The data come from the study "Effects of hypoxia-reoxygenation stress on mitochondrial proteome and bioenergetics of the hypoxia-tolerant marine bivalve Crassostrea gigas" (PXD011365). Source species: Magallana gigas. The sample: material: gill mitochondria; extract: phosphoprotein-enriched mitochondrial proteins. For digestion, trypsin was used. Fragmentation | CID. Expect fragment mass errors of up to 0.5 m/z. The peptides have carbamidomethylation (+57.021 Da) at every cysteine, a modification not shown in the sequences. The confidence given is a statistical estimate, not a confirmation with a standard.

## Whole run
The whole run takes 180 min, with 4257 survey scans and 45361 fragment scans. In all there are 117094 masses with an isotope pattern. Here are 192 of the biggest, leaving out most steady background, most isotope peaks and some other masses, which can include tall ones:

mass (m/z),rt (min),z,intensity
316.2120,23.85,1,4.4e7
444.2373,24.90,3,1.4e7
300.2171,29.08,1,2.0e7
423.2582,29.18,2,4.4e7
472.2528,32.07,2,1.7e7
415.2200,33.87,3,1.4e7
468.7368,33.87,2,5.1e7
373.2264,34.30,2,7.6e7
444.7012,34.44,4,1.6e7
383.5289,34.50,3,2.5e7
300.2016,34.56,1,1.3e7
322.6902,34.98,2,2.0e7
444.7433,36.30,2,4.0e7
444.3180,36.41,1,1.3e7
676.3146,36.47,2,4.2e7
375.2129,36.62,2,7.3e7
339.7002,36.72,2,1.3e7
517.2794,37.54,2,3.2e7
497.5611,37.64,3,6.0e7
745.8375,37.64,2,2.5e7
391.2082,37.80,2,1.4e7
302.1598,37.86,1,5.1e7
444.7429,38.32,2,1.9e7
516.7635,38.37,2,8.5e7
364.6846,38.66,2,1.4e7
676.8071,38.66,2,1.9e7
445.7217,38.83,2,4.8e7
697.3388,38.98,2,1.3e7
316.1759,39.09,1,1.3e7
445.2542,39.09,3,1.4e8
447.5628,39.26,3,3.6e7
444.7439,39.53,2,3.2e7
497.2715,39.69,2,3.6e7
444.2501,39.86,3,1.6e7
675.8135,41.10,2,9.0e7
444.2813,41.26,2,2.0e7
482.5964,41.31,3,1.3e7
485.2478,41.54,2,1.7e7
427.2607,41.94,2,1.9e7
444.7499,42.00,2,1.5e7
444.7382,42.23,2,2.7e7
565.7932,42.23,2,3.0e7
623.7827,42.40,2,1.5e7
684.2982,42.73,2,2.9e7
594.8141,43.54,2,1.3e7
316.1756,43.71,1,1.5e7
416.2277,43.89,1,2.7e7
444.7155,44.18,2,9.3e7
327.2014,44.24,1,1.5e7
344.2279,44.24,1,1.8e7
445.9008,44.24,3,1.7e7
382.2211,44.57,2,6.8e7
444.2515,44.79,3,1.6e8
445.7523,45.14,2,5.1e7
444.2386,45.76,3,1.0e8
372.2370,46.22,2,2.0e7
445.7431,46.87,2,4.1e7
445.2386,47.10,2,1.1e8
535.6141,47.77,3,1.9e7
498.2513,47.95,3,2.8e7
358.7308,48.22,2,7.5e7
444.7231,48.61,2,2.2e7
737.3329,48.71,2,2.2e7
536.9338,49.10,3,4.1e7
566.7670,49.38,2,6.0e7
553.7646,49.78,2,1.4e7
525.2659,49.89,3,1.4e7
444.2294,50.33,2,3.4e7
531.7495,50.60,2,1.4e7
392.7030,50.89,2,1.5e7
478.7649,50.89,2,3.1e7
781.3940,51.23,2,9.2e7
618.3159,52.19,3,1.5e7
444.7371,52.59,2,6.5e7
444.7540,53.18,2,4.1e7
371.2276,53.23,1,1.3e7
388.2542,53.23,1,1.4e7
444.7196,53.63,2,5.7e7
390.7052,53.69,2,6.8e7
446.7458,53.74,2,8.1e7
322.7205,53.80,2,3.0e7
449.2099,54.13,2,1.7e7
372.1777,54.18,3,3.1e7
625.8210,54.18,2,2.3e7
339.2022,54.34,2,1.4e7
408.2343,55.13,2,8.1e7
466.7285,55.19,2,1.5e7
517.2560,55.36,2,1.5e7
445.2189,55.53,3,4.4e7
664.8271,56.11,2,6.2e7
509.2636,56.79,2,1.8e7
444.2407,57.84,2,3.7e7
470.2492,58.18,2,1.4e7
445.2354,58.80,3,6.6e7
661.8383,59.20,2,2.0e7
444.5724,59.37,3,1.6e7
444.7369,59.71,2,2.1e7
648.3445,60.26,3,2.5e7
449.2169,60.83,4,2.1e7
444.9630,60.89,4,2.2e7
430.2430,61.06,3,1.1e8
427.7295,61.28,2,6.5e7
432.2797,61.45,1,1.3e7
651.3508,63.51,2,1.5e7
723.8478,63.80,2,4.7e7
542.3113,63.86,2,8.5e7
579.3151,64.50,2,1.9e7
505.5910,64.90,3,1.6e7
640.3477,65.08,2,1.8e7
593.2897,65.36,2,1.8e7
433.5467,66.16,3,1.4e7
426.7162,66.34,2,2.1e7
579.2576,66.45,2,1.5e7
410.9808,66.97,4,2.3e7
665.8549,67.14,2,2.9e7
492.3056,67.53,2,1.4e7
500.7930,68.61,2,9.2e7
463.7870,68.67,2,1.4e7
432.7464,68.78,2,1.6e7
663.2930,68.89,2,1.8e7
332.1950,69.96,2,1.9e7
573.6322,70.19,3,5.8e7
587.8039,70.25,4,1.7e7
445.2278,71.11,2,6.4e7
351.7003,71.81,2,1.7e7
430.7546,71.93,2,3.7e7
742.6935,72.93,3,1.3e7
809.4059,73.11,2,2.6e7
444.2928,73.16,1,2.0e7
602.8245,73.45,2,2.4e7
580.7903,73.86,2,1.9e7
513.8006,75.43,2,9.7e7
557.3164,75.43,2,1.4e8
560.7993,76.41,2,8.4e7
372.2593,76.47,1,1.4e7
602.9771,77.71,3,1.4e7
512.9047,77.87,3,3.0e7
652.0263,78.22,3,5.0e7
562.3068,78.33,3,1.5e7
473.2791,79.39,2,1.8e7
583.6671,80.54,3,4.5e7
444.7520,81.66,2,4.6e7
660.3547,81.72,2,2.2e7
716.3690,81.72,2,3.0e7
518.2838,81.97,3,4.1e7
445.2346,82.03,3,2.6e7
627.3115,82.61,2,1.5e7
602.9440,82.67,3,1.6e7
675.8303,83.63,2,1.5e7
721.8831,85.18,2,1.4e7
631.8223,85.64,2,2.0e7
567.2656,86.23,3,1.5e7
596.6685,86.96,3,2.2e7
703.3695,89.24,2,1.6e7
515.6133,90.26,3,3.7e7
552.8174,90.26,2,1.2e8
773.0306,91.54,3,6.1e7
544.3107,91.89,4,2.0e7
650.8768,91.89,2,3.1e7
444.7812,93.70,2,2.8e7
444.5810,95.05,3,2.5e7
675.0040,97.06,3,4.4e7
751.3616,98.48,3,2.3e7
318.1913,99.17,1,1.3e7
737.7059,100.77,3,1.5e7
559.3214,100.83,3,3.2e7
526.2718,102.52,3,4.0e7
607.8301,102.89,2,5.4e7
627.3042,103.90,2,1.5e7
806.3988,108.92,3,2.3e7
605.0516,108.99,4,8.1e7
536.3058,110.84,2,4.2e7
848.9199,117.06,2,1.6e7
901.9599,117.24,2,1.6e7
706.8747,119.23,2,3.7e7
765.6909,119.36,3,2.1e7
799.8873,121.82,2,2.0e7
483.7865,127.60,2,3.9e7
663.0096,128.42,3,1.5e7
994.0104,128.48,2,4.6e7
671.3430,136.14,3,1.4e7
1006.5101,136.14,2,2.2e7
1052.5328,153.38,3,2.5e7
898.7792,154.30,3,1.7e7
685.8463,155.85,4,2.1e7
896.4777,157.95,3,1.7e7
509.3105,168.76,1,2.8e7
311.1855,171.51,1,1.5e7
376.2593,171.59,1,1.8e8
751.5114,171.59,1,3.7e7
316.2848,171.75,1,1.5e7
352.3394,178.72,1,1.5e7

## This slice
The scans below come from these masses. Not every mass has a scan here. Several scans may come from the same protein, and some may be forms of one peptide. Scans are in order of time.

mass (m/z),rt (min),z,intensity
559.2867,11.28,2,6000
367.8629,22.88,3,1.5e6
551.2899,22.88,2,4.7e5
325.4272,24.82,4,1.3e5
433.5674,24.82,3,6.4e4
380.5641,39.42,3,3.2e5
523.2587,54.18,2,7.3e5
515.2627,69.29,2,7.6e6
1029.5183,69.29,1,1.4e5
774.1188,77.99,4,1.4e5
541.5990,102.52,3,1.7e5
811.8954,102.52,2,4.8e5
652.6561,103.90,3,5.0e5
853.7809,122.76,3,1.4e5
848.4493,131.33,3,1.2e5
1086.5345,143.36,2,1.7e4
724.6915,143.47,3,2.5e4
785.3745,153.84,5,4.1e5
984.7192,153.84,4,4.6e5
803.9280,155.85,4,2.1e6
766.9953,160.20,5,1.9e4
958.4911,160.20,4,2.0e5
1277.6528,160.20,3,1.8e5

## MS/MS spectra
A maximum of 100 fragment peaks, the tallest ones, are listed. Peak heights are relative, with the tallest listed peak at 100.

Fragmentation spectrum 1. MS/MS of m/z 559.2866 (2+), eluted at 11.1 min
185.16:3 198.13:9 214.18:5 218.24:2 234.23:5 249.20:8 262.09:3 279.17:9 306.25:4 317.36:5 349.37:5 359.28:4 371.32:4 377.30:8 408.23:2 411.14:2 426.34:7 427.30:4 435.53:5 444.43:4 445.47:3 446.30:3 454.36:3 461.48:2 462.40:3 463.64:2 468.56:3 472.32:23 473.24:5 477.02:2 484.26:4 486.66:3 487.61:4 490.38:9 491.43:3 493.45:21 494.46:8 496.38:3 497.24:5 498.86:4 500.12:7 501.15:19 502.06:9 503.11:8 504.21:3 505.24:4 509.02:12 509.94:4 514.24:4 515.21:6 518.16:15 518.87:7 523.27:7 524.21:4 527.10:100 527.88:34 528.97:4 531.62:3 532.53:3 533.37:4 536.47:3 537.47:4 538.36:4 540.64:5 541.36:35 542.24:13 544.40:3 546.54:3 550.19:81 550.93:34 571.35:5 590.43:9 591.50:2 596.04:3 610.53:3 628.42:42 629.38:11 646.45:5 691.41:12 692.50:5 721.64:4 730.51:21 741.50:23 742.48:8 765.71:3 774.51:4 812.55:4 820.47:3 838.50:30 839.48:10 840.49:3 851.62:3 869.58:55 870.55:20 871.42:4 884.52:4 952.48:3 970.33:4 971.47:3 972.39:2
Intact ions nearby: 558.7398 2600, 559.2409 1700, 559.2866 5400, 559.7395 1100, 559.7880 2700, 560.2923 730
Ions assigned: [(550.19, "precursor-H2O^2"), (869.58, "y(9)"), (628.42, "y(6)"), (472.32, "y(4)"), (741.50, "y(7)"), (870.55, "y(9) iso1"), (509.02, "y(10)^2"), (629.38, "y(6) iso1"), (490.38, "b(5)"), (249.20, "b(2)"), (742.48, "y(7) iso1"), (377.30, "b(4)"), (234.23, "y(2)"), (473.24, "y(4) iso1"), (571.35, "y(5)"), (646.45, "b(7)"), (306.25, "b(3)"), (884.52, "b(9)"), (359.28, "b(4)-H2O"), (812.55, "y(8)"), (491.43, "b(5) iso1"), (851.62, "y(9)-H2O")]
Top hit: TM(ox)GALGVTHSK
Certainty: 0.99
Other contenders: none in contention
From: (S)-3-amino-2-methylpropionate transaminase (CGI_10025808, K1QXS3, Magallana gigas)

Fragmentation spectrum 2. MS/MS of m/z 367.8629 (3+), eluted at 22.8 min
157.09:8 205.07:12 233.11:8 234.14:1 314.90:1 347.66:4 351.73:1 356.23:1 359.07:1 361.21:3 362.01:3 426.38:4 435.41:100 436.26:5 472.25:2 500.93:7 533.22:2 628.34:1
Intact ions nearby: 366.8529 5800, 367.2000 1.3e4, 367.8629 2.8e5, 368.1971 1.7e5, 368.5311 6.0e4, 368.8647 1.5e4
Relative to scan 1, this peptide measures about 15.99 Da lighter. Recurring here: that scan's y(4) and y(6). Shifted by that mass, divided by the ion's charge: scan 1's b(2) to 233.11, b(4) to 361.21, y(10)^2 to 500.93.
Ions assigned: [(435.41, "y(9)^2"), (205.07, "a(2)"), (233.11, "b(2)"), (500.93, "y(10)^2"), (361.21, "b(4)"), (472.25, "y(4)"), (628.34, "y(6)")]
Top hit: TMGALGVTHSK
Certainty: 0.99
Other contenders: none in contention
From: (S)-3-amino-2-methylpropionate transaminase (CGI_10025808, K1QXS3, Magallana gigas)

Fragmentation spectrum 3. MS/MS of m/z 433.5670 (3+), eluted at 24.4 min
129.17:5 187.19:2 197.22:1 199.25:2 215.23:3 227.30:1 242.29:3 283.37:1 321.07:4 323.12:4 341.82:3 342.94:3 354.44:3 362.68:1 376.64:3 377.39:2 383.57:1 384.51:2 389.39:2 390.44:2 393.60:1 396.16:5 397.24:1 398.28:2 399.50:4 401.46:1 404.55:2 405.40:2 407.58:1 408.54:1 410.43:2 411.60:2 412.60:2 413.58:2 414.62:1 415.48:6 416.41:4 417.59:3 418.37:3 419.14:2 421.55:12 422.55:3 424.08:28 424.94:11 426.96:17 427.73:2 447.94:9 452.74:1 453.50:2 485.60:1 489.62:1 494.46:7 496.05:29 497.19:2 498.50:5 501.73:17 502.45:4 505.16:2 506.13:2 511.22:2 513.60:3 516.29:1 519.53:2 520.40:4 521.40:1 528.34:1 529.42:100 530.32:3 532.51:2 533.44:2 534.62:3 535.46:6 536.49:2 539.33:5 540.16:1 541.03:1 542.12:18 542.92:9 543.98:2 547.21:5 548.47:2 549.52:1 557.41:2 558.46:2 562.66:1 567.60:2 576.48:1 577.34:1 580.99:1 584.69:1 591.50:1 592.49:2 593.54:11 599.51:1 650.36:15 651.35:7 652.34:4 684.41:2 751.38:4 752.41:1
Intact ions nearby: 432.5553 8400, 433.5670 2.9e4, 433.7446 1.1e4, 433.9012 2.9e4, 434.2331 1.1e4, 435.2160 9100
Ions assigned: [(529.42, "y(8)^2"), (593.54, "y(9)^2"), (447.94, "y(7)^2"), (547.21, "y(4)"), (502.45, "b(4)"), (242.29, "b(2)")]
Top hit: LKYPLHENER
Certainty: 0.99
Other contenders: none in contention
From: (S)-3-amino-2-methylpropionate transaminase (CGI_10025808, K1QXS3, Magallana gigas)

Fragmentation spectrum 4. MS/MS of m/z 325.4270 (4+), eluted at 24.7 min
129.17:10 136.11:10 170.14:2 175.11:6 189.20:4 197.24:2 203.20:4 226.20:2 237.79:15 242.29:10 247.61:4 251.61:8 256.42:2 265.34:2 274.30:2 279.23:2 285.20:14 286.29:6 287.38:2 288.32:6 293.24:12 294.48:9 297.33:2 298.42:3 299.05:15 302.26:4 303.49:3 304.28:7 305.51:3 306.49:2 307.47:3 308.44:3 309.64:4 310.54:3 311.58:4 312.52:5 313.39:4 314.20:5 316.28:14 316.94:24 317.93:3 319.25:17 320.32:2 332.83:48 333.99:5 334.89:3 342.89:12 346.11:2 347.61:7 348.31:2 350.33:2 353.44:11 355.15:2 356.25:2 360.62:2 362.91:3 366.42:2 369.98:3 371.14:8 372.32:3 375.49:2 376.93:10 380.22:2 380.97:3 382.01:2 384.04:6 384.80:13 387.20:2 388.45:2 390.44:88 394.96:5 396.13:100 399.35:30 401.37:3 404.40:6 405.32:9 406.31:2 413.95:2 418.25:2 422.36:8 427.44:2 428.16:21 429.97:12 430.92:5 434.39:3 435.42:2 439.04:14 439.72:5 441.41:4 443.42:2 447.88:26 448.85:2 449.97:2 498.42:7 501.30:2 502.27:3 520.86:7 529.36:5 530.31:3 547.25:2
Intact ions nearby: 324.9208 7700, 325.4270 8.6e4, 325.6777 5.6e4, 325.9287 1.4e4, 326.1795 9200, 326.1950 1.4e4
The same neutral mass as scan 3, at another charge and at about the same time. The peaks in common include that scan's b(2), b(4), y(4) and y(7)^2.
Ions assigned: [(396.13, "y(9)^3"), (332.83, "b(8)^3"), (399.35, "y(6)^2"), (447.88, "y(7)^2"), (299.05, "y(7)^3 or b(5)-H2O^2"), (342.89, "y(5)^2"), (353.44, "y(8)^3"), (376.93, "b(6)^2"), (242.29, "b(2)"), (136.11, "imm Y"), (405.32, "b(3)"), (175.11, "y(1)"), (502.27, "b(4)"), (406.31, "b(3) iso1"), (547.25, "y(4)"), (418.25, "y(3)")]
Top hit: LKYPLHENER
Certainty: 0.99
Other contenders: none in contention
From: (S)-3-amino-2-methylpropionate transaminase (CGI_10025808, K1QXS3, Magallana gigas)

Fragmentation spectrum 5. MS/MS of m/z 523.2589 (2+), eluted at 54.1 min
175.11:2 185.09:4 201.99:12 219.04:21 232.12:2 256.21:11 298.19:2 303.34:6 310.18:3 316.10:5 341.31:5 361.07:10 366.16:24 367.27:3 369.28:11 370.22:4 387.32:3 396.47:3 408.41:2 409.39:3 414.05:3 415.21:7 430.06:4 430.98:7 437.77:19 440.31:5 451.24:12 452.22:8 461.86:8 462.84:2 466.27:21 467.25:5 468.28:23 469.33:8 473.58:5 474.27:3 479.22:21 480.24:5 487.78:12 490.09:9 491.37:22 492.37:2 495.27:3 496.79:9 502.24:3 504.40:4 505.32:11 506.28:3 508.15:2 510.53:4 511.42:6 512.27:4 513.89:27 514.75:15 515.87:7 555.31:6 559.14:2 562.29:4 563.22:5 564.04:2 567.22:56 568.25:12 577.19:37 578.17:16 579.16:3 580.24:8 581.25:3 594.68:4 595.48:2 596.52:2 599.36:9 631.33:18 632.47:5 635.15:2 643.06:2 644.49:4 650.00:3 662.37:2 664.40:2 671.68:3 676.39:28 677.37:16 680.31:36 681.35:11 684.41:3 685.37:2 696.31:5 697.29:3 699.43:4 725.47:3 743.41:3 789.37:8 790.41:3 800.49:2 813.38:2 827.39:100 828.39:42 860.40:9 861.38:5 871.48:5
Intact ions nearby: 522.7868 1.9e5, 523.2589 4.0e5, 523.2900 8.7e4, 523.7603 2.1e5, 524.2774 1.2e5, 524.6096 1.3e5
Ions assigned: [(827.39, "y(6)"), (567.22, "y(4)"), (828.39, "y(6) iso1"), (680.31, "y(5)"), (366.16, "b(3)"), (479.22, "b(4)"), (466.27, "y(3)"), (219.04, "b(2)"), (487.78, "y(7)^2"), (568.25, "y(4) iso1"), (451.24, "a(4)"), (681.35, "y(5) iso1"), (580.24, "b(5)"), (480.24, "b(4) iso1"), (467.25, "y(3) iso1"), (562.29, "b(5)-H2O"), (743.41, "b(6)"), (367.27, "b(3) iso1"), (581.25, "b(5) iso1"), (175.11, "y(1)"), (662.37, "y(5)-H2O")]
Top hit: AM(ox)FITYQR
Certainty: 0.99
Other contenders: none in contention
From: (S)-3-amino-2-methylpropionate transaminase (CGI_10025808, K1QXS3, Magallana gigas)

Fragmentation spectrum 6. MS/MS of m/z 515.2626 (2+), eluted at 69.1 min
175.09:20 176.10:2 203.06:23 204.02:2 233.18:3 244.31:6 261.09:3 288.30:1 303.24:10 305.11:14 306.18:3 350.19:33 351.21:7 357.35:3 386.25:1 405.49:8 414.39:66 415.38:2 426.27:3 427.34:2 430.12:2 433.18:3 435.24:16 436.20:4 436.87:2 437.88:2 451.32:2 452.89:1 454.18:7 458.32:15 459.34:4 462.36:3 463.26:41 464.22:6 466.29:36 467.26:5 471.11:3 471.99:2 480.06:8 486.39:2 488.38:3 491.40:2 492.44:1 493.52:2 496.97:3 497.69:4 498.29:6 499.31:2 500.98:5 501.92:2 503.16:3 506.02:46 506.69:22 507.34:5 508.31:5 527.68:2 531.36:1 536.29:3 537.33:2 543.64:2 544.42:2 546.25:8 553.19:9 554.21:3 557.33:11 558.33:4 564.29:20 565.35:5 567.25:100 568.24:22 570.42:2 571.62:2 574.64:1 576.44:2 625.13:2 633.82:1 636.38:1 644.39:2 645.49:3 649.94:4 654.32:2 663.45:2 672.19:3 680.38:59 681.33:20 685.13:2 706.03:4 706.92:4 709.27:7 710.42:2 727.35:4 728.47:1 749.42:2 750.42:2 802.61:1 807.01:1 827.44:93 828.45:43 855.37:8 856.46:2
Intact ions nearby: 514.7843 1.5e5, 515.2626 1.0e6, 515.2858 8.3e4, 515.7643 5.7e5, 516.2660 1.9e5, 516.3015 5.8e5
Relative to scan 5, the neutral mass is about 15.99 Da lighter. The peaks in common include scan 5's y(3), y(4), y(5) and y(6). Moved by the same mass: that scan's b(2) to 203.06, b(3) to 350.19, b(4) to 463.26, b(5) to 564.29, b(6) to 727.35.
Ions assigned: [(567.25, "y(4)"), (827.44, "y(6)"), (414.39, "y(6)^2"), (680.38, "y(5)"), (506.02, "precursor-H2O^2"), (828.45, "y(6) iso1"), (463.26, "b(4)"), (466.29, "y(3)"), (350.19, "b(3)"), (203.06, "b(2)"), (568.24, "y(4) iso1"), (564.29, "b(5)"), (681.33, "y(5) iso1"), (175.09, "y(1) or a(2)"), (435.24, "a(4)"), (303.24, "y(2)"), (480.06, "y(7)^2"), (855.37, "b(7)"), (546.25, "b(5)-H2O"), (709.27, "b(6)-H2O"), (351.21, "b(3) iso1"), (464.22, "b(4) iso1"), (565.35, "b(5) iso1"), (467.26, "y(3) iso1"), (727.35, "b(6)"), (536.29, "a(5)"), (856.46, "b(7) iso1"), (710.42, "b(6)-H2O iso1"), (728.47, "b(6) iso1")]
Top hit: AMFITYQR
Certainty: 0.99
Other contenders: none in contention
From: (S)-3-amino-2-methylpropionate transaminase (CGI_10025808, K1QXS3, Magallana gigas)

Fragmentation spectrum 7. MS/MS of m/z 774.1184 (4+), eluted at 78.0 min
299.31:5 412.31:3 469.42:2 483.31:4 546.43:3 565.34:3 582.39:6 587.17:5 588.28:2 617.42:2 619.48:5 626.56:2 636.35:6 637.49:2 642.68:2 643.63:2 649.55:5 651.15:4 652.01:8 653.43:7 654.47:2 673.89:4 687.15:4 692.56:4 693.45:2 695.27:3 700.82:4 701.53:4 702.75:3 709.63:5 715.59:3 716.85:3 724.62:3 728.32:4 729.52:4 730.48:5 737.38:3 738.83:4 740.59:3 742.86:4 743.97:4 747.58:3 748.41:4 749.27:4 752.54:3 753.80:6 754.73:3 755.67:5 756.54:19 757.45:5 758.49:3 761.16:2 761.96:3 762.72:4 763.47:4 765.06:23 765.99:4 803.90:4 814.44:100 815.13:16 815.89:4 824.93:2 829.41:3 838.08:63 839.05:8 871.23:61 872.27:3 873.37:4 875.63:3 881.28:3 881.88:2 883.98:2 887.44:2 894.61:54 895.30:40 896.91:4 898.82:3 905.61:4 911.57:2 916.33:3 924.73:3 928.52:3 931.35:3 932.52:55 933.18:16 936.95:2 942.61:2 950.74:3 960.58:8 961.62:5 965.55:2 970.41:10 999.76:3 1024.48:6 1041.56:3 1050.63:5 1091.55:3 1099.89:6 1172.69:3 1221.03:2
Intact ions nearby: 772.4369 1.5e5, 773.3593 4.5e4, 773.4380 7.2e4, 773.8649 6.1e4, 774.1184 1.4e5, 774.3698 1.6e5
Ions assigned: [(838.08, "y(23)^3"), (932.52, "y(26)^3"), (894.61, "y(25)^3"), (815.13, "b(16)^2"), (960.58, "y(17)^2"), (653.43, "b(7)"), (582.39, "b(6)"), (299.31, "b(3)"), (483.31, "b(5)"), (412.31, "b(4)"), (1172.69, "b(12)"), (654.47, "b(7) iso1")]
Top hit: NALLAVAPPGMHQVQTM(ox)ACGACSIEHGQK selected as M+1
Certainty: 0.55
Other contenders: NALLAVAPPGMHQ(deam)VQTM(ox)ACGACSIEHGQK (confidence 0.25); something unlisted (confidence 0.20)
Either deamidation, or the instrument picked a heavier isotope.
From: (S)-3-amino-2-methylpropionate transaminase (CGI_10025808, K1QXS3, Magallana gigas)

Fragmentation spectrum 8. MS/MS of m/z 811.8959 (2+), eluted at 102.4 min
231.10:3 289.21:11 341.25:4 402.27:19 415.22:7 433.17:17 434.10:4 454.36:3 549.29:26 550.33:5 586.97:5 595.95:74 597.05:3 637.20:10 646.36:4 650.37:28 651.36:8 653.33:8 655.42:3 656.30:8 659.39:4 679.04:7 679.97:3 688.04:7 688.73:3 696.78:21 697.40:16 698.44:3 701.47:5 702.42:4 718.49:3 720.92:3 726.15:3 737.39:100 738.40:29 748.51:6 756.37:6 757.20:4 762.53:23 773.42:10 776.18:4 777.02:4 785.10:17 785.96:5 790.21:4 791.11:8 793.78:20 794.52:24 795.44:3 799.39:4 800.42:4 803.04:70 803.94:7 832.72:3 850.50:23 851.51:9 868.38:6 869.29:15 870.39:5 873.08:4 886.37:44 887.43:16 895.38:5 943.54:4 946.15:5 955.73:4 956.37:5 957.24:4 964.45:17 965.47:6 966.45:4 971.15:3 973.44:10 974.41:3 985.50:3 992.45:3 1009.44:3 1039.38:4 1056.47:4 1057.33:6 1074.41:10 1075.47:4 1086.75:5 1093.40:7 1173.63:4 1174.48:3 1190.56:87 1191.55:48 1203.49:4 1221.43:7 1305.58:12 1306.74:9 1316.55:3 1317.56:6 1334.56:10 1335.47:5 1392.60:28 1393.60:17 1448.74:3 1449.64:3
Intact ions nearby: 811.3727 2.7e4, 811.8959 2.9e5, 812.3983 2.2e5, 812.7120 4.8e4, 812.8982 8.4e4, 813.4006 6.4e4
Ions assigned: [(737.39, "y(6)"), (1190.56, "y(10)"), (595.95, "y(10)^2"), (803.04, "precursor-H2O^2"), (1191.55, "y(10) iso1"), (886.37, "b(8)"), (738.40, "y(6) iso1"), (1392.60, "y(12)"), (650.37, "y(5)"), (549.29, "y(4)"), (850.50, "y(7)"), (762.53, "y(13)^2"), (696.78, "y(12)^2"), (402.27, "y(3)"), (964.45, "y(8)"), (1393.60, "y(12) iso1"), (433.17, "b(4)"), (887.43, "b(8) iso1"), (869.29, "b(8)-NH3"), (1305.58, "y(11)"), (289.21, "y(2)"), (1334.56, "b(12)"), (973.44, "b(9)"), (1074.41, "b(10)"), (773.42, "b(7)"), (851.51, "y(7) iso1"), (1306.74, "y(11) iso1"), (653.33, "y(11)^2"), (651.36, "y(5) iso1"), (415.22, "b(4)-H2O"), (965.47, "y(8) iso1"), (868.38, "b(8)-H2O"), (756.37, "b(7)-NH3"), (1317.56, "b(12)-NH3"), (956.37, "b(9)-NH3"), (1335.47, "b(12) iso1"), (870.39, "b(8)-NH3 iso1"), (550.33, "y(4) iso1"), (659.39, "b(6)"), (1203.49, "b(11)-H2O"), (1056.47, "b(10)-H2O"), (1173.63, "y(10)-NH3"), (957.24, "b(9)-NH3 iso1"), (434.10, "b(4) iso1"), (231.10, "b(2)"), (1448.74, "b(13)"), (1316.55, "b(12)-H2O"), (1449.64, "b(13) iso1"), (1174.48, "y(10)-NH3 iso1"), (974.41, "b(9) iso1")]
Top hit: VMSDPENLSTFINR
Certainty: 0.99
Other contenders: none in contention
From: (S)-3-amino-2-methylpropionate transaminase (CGI_10025808, K1QXS3, Magallana gigas)

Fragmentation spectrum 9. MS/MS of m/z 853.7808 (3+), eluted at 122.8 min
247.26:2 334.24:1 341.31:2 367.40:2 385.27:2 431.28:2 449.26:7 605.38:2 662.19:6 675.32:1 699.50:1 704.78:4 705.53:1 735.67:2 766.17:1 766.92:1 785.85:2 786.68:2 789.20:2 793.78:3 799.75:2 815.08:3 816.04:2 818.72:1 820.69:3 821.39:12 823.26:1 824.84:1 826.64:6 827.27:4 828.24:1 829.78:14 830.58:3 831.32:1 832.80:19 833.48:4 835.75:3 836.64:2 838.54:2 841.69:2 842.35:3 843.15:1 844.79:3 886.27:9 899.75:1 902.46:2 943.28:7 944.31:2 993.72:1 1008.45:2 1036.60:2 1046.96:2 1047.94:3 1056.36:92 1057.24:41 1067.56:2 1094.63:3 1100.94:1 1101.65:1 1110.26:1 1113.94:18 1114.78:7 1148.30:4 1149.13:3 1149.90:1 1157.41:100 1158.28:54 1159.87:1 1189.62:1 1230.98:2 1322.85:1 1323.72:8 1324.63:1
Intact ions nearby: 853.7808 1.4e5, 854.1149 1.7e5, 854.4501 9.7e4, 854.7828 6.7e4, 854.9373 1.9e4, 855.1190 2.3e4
Ions assigned: [(1157.41, "y(21)^2"), (1056.36, "y(19)^2"), (1113.94, "y(20)^2"), (829.78, "y(15)^2"), (886.27, "y(16)^2 or b(16)-H2O^2"), (943.28, "y(17)^2"), (449.26, "b(4)"), (662.19, "y(12)^2"), (1148.30, "y(21)-H2O^2"), (842.35, "y(8)"), (1036.60, "b(19)^2"), (341.31, "y(3)"), (785.85, "y(14)^2"), (431.28, "b(4)-H2O")]
Top hit: VM(ox)SDPENLSTFINRPALAVFPPK
Certainty: 0.99
Other contenders: none in contention
From: (S)-3-amino-2-methylpropionate transaminase (CGI_10025808, K1QXS3, Magallana gigas)

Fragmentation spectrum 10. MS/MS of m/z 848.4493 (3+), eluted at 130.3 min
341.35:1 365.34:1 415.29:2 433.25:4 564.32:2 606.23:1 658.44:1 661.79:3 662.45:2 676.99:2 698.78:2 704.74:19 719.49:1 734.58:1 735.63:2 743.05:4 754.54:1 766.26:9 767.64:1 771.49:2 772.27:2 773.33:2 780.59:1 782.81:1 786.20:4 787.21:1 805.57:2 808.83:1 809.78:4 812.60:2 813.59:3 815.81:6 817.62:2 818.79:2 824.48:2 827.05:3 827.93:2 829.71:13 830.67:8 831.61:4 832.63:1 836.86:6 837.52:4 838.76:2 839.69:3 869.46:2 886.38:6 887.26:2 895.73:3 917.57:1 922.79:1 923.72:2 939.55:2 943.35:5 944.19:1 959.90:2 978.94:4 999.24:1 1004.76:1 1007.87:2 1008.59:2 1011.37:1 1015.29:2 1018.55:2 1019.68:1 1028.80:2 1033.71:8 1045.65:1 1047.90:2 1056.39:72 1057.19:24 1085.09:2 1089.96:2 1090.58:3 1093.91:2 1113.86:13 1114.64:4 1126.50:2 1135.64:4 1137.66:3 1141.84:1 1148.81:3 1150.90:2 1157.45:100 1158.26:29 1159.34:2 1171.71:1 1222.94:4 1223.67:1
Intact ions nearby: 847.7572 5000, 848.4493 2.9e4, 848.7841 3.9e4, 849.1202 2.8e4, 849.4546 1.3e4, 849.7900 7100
Relative to scan 9, the neutral mass is about 15.99 Da lighter. Recurring here: that scan's y(14)^2, y(15)^2, y(19)^2, y(20)^2 and y(21)^2. Shifted by that mass: scan 9's b(4) to 433.25.
Ions assigned: [(1157.45, "y(21)^2"), (1056.39, "y(19)^2"), (704.74, "y(19)^3"), (829.71, "y(15)^2"), (1113.86, "y(20)^2"), (886.38, "b(8)"), (786.20, "y(14)^2"), (978.94, "b(18)^2"), (1222.94, "y(22)^2"), (433.25, "b(4)"), (735.63, "y(13)^2"), (415.29, "b(4)-H2O"), (887.26, "b(8) iso1")]
Top hit: VMSDPENLSTFINRPALAVFPPK
Certainty: 0.99
Other contenders: none in contention
From: (S)-3-amino-2-methylpropionate transaminase (CGI_10025808, K1QXS3, Magallana gigas)

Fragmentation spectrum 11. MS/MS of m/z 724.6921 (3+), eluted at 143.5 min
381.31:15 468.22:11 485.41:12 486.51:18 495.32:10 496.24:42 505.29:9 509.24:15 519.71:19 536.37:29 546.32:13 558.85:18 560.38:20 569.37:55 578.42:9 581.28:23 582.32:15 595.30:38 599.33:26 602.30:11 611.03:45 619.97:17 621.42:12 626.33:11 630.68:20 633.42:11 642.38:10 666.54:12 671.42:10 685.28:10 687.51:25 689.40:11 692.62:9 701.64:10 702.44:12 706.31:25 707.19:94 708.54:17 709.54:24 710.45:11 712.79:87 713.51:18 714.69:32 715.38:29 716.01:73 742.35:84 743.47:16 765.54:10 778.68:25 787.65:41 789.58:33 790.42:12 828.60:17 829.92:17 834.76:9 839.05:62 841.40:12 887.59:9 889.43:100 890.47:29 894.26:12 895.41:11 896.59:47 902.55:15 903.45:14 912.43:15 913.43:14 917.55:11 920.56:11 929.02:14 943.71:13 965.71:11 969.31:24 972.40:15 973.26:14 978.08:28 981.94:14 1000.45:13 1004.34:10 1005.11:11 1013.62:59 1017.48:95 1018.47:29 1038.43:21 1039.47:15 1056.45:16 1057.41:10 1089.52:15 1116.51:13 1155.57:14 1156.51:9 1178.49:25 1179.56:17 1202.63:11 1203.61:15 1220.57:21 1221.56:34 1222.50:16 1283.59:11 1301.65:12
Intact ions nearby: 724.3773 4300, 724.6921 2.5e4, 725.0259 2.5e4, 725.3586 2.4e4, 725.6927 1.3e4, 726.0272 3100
Ions assigned: [(889.43, "y(7)"), (1017.48, "y(8)"), (742.35, "y(6)"), (716.01, "b(13)^2"), (839.05, "b(15)^2"), (1013.62, "b(18)^2"), (569.37, "b(11)-H2O^2"), (896.59, "b(16)^2"), (496.24, "y(4)"), (787.65, "y(14)^2"), (595.30, "y(5)"), (789.58, "b(14)^2"), (890.47, "y(7) iso1"), (1018.47, "y(8) iso1"), (978.08, "b(17)^2"), (599.33, "b(5)"), (581.28, "b(5)-H2O"), (558.85, "y(9)^2"), (1056.45, "b(10)"), (743.47, "y(6) iso1"), (1203.61, "y(10)"), (381.31, "y(3)"), (912.43, "b(8)"), (1155.57, "b(11)"), (1000.45, "y(8)-NH3"), (1116.51, "y(9)"), (485.41, "b(9)^2"), (841.40, "b(7)"), (666.54, "y(12)^2"), (965.71, "y(17)^2"), (602.30, "y(10)^2"), (1283.59, "b(12)"), (468.22, "b(4)-H2O"), (1057.41, "b(10) iso1"), (642.38, "b(12)^2"), (578.42, "b(11)^2"), (1156.51, "b(11) iso1")]
Top hit: ELDQIQNAGSVQFFVDYAK
Certainty: 0.99
Other contenders: none in contention
From: (S)-3-amino-2-methylpropionate transaminase (CGI_10025808, K1QXS3, Magallana gigas)

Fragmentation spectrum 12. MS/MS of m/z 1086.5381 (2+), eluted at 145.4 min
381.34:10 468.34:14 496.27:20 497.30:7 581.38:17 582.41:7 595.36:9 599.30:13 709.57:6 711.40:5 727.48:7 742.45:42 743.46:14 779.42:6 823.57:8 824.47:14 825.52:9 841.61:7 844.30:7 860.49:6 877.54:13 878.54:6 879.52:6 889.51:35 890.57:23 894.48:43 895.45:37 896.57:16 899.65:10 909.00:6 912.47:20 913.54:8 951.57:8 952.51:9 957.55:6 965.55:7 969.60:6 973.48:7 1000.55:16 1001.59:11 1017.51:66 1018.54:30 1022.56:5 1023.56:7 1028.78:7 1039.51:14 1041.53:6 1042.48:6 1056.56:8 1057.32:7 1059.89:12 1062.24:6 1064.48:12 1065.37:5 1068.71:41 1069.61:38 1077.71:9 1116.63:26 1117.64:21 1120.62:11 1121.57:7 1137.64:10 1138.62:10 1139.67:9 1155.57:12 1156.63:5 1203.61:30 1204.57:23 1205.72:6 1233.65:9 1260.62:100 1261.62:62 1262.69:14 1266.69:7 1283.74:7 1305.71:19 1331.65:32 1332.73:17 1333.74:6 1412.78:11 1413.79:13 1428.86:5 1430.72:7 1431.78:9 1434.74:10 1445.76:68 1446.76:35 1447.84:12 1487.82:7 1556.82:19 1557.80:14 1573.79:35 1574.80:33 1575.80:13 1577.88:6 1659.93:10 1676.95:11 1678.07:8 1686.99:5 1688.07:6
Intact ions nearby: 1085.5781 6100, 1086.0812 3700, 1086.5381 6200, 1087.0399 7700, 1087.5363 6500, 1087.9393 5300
The same neutral mass as scan 11, in a different charge state, but 2 min later. Recurring here: scan 11's y(4), y(5), y(6), y(7), y(8), y(9), y(10) and y(17)^2.
Ions assigned: [(1260.62, "y(11)"), (1445.76, "y(13)"), (1017.51, "y(8)"), (1261.62, "y(11) iso1"), (894.48, "b(8)-H2O"), (742.45, "y(6)"), (889.51, "y(7)"), (1446.76, "y(13) iso1"), (1573.79, "y(14)"), (1574.80, "y(14) iso1"), (1331.65, "y(12)"), (1018.54, "y(8) iso1"), (1203.61, "y(10)"), (1116.63, "y(9)"), (1204.57, "y(10) iso1"), (890.57, "y(7) iso1"), (1117.64, "y(9) iso1"), (912.47, "b(8)"), (496.27, "y(4)"), (581.38, "b(5)-H2O"), (1332.73, "y(12) iso1"), (1000.55, "y(8)-NH3"), (468.34, "b(4)-H2O"), (743.46, "y(6) iso1"), (1039.51, "b(10)-NH3"), (824.47, "b(7)-NH3"), (1413.79, "b(13)-NH3"), (599.30, "b(5)"), (1155.57, "b(11)"), (1001.59, "y(8)-NH3 iso1"), (1676.95, "b(15)"), (1412.78, "b(13)-H2O"), (1137.64, "b(11)-H2O"), (381.34, "y(3)"), (952.51, "b(9)-NH3"), (595.36, "y(5)"), (1077.71, "precursor-H2O^2"), (825.52, "b(7)-NH3 iso1"), (1056.56, "b(10)"), (913.54, "b(8) iso1"), (1678.07, "b(15) iso1"), (951.57, "b(9)-H2O"), (727.48, "b(6)"), (1266.69, "b(12)-NH3"), (1430.72, "b(13)"), (497.30, "y(4) iso1"), (965.55, "y(17)^2"), (1283.74, "b(12)"), (1688.07, "y(15) iso1"), (969.60, "b(9)"), (1577.88, "b(14)"), (1156.63, "b(11) iso1"), (1686.99, "y(15)")]
Top hit: ELDQIQNAGSVQFFVDYAK
Certainty: 0.99
Other contenders: none in contention
From: (S)-3-amino-2-methylpropionate transaminase (CGI_10025808, K1QXS3, Magallana gigas)

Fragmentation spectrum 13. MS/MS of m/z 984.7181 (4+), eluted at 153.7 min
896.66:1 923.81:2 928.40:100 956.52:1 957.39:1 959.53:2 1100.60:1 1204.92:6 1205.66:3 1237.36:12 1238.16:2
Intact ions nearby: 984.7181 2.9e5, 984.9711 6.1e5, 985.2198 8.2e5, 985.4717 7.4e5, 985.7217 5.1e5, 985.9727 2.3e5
Ions assigned: none made
Top hit: unassigned

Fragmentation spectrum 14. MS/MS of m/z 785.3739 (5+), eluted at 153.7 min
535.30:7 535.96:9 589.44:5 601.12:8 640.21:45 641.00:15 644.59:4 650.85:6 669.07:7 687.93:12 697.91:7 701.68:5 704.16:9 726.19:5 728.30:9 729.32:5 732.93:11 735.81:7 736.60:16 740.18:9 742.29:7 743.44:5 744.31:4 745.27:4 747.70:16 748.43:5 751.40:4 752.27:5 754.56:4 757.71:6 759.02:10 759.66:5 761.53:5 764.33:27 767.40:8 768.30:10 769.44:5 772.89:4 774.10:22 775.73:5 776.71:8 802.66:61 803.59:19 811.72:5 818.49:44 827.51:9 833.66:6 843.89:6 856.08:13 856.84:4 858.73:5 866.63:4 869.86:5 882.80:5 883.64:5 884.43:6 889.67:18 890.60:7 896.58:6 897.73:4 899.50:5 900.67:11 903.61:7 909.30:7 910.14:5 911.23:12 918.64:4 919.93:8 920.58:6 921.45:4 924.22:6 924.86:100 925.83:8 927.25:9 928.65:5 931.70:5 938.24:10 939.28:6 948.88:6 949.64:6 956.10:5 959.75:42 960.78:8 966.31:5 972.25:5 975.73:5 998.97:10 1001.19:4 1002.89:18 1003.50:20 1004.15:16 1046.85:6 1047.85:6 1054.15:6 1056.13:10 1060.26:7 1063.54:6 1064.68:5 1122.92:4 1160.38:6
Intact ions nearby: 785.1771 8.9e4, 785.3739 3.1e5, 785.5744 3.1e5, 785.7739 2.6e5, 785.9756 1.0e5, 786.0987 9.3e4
Ions assigned: [(802.66, "y(15)^2"), (640.21, "y(18)^3 or y(12)^2"), (818.49, "y(22)^3"), (959.75, "y(18)^2"), (1002.89, "b(18)^2"), (856.08, "y(23)^3"), (911.23, "y(17)^2"), (767.40, "b(8)")]
Top hit: GGLPPSEEELTSCLYNKEPGCPDLTVLSFSGAFHGR selected as M+1
Certainty: 0.65
Other contenders: something unlisted (confidence 0.35)
From: (S)-3-amino-2-methylpropionate transaminase (CGI_10025808, K1QXS3, Magallana gigas), if the peptide is right

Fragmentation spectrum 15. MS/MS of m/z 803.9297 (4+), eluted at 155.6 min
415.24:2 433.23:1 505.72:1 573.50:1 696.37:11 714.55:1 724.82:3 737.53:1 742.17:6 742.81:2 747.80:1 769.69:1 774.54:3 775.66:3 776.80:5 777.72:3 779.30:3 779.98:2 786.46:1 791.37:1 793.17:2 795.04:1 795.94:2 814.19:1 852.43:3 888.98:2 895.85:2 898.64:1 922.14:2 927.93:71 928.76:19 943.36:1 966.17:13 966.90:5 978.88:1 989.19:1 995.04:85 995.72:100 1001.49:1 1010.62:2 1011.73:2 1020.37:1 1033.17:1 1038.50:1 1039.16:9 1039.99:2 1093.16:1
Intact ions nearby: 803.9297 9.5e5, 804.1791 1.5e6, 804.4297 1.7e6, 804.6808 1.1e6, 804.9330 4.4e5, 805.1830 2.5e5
Ions assigned: [(995.04, "y(26)^3"), (927.93, "y(24)^3"), (966.17, "y(25)^3"), (852.43, "y(22)^3"), (415.24, "b(4)-H2O")]
Top hit: VMSDPENLSTFINRPALAVFPPKDWVLR
Certainty: 0.85
Other contenders: something unlisted (confidence 0.15)
From: (S)-3-amino-2-methylpropionate transaminase (CGI_10025808, K1QXS3, Magallana gigas)

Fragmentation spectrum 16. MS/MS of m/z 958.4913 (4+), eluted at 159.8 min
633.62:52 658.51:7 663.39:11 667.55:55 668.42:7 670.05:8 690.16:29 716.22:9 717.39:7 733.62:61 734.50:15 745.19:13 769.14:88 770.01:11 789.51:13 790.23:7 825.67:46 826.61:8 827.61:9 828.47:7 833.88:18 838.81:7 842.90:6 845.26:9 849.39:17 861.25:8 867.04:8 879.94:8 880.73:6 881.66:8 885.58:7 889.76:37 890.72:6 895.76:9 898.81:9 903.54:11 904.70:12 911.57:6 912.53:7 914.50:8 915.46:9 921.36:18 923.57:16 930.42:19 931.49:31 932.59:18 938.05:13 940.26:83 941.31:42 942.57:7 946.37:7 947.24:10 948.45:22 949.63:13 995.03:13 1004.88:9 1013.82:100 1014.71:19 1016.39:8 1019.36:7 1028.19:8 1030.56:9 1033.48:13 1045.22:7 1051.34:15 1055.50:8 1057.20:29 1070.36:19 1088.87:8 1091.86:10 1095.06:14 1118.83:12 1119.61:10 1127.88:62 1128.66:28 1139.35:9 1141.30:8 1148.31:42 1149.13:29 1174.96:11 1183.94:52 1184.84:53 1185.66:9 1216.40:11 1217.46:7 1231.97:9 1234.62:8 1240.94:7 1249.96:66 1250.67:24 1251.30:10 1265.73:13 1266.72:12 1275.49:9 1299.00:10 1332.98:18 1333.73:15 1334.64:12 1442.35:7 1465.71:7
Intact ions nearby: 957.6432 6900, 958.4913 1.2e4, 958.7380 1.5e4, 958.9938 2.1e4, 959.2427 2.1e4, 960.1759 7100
Ions assigned: [(1013.82, "y(18)^2"), (769.14, "y(14)^2"), (940.26, "y(17)^2"), (1249.96, "y(22)^2"), (1127.88, "y(20)^2"), (733.62, "y(13)^2"), (633.62, "y(11)^2"), (1183.94, "b(22)^2 or y(21)^2"), (825.67, "y(15)^2"), (1148.31, "b(21)^2"), (889.76, "y(16)^2"), (948.45, "b(9)"), (1070.36, "y(19)^2"), (930.42, "b(9)-H2O"), (849.39, "b(8)"), (1333.73, "b(13)"), (949.63, "b(9) iso1"), (1265.73, "y(11)"), (1266.72, "y(11) iso1"), (1334.64, "b(13) iso1"), (663.39, "b(6)"), (903.54, "b(17)^2"), (1091.86, "b(20)^2"), (1234.62, "b(12)"), (1055.50, "y(9)"), (1442.35, "y(26)^2"), (1465.71, "y(13)")]
Top hit: SQGNYIADVDGNVMLDIFTQIASIPIGYNHPNLLK
Certainty: 0.99
Other contenders: none in contention
From: (S)-3-amino-2-methylpropionate transaminase (CGI_10025808, K1QXS3, Magallana gigas)

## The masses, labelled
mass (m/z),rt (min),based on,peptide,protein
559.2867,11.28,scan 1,TM(ox)GALGVTHSK,(S)-3-amino-2-methylpropionate transaminase (K1QXS3)
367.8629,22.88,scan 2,TMGALGVTHSK,(S)-3-amino-2-methylpropionate transaminase (K1QXS3)
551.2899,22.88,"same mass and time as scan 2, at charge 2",TMGALGVTHSK,(S)-3-amino-2-methylpropionate transaminase (K1QXS3)
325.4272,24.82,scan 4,LKYPLHENER,(S)-3-amino-2-methylpropionate transaminase (K1QXS3)
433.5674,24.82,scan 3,LKYPLHENER,(S)-3-amino-2-methylpropionate transaminase (K1QXS3)
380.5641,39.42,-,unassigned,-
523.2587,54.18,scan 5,AM(ox)FITYQR,(S)-3-amino-2-methylpropionate transaminase (K1QXS3)
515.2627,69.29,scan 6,AMFITYQR,(S)-3-amino-2-methylpropionate transaminase (K1QXS3)
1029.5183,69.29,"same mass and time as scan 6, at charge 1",AMFITYQR,(S)-3-amino-2-methylpropionate transaminase (K1QXS3)
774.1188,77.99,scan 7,NALLAVAPPGMHQVQTM(ox)ACGACSIEHGQK selected as M+1 (uncertain),(S)-3-amino-2-methylpropionate transaminase (K1QXS3)
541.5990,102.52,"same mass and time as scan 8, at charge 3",VMSDPENLSTFINR,(S)-3-amino-2-methylpropionate transaminase (K1QXS3)
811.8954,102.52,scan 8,VMSDPENLSTFINR,(S)-3-amino-2-methylpropionate transaminase (K1QXS3)
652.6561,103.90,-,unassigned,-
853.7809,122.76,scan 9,VM(ox)SDPENLSTFINRPALAVFPPK,(S)-3-amino-2-methylpropionate transaminase (K1QXS3)
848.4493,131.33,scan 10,VMSDPENLSTFINRPALAVFPPK,(S)-3-amino-2-methylpropionate transaminase (K1QXS3)
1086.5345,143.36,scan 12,ELDQIQNAGSVQFFVDYAK,(S)-3-amino-2-methylpropionate transaminase (K1QXS3)
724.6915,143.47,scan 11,ELDQIQNAGSVQFFVDYAK,(S)-3-amino-2-methylpropionate transaminase (K1QXS3)
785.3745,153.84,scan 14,GGLPPSEEELTSCLYNKEPGCPDLTVLSFSGAFHGR selected as M+1 (uncertain),"(S)-3-amino-2-methylpropionate transaminase (K1QXS3), if the peptide is right"
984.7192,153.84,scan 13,unassigned,-
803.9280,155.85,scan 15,VMSDPENLSTFINRPALAVFPPKDWVLR,(S)-3-amino-2-methylpropionate transaminase (K1QXS3)
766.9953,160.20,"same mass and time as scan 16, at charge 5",SQGNYIADVDGNVMLDIFTQIASIPIGYNHPNLLK,(S)-3-amino-2-methylpropionate transaminase (K1QXS3)
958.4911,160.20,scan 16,SQGNYIADVDGNVMLDIFTQIASIPIGYNHPNLLK,(S)-3-amino-2-methylpropionate transaminase (K1QXS3)
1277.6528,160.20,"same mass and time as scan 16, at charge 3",SQGNYIADVDGNVMLDIFTQIASIPIGYNHPNLLK,(S)-3-amino-2-methylpropionate transaminase (K1QXS3)

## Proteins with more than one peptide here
- Scans 1, 2, 3, 4, 5, 6, 7, 8, 9, 10, 11, 12, 15 and 16: 9 peptides of (S)-3-amino-2-methylpropionate transaminase (CGI_10025808, K1QXS3, Magallana gigas). These scans cover residues 3-84, 87-123, 163-173 and 193-202 of its 443 residues. Scan 14 may belong here too.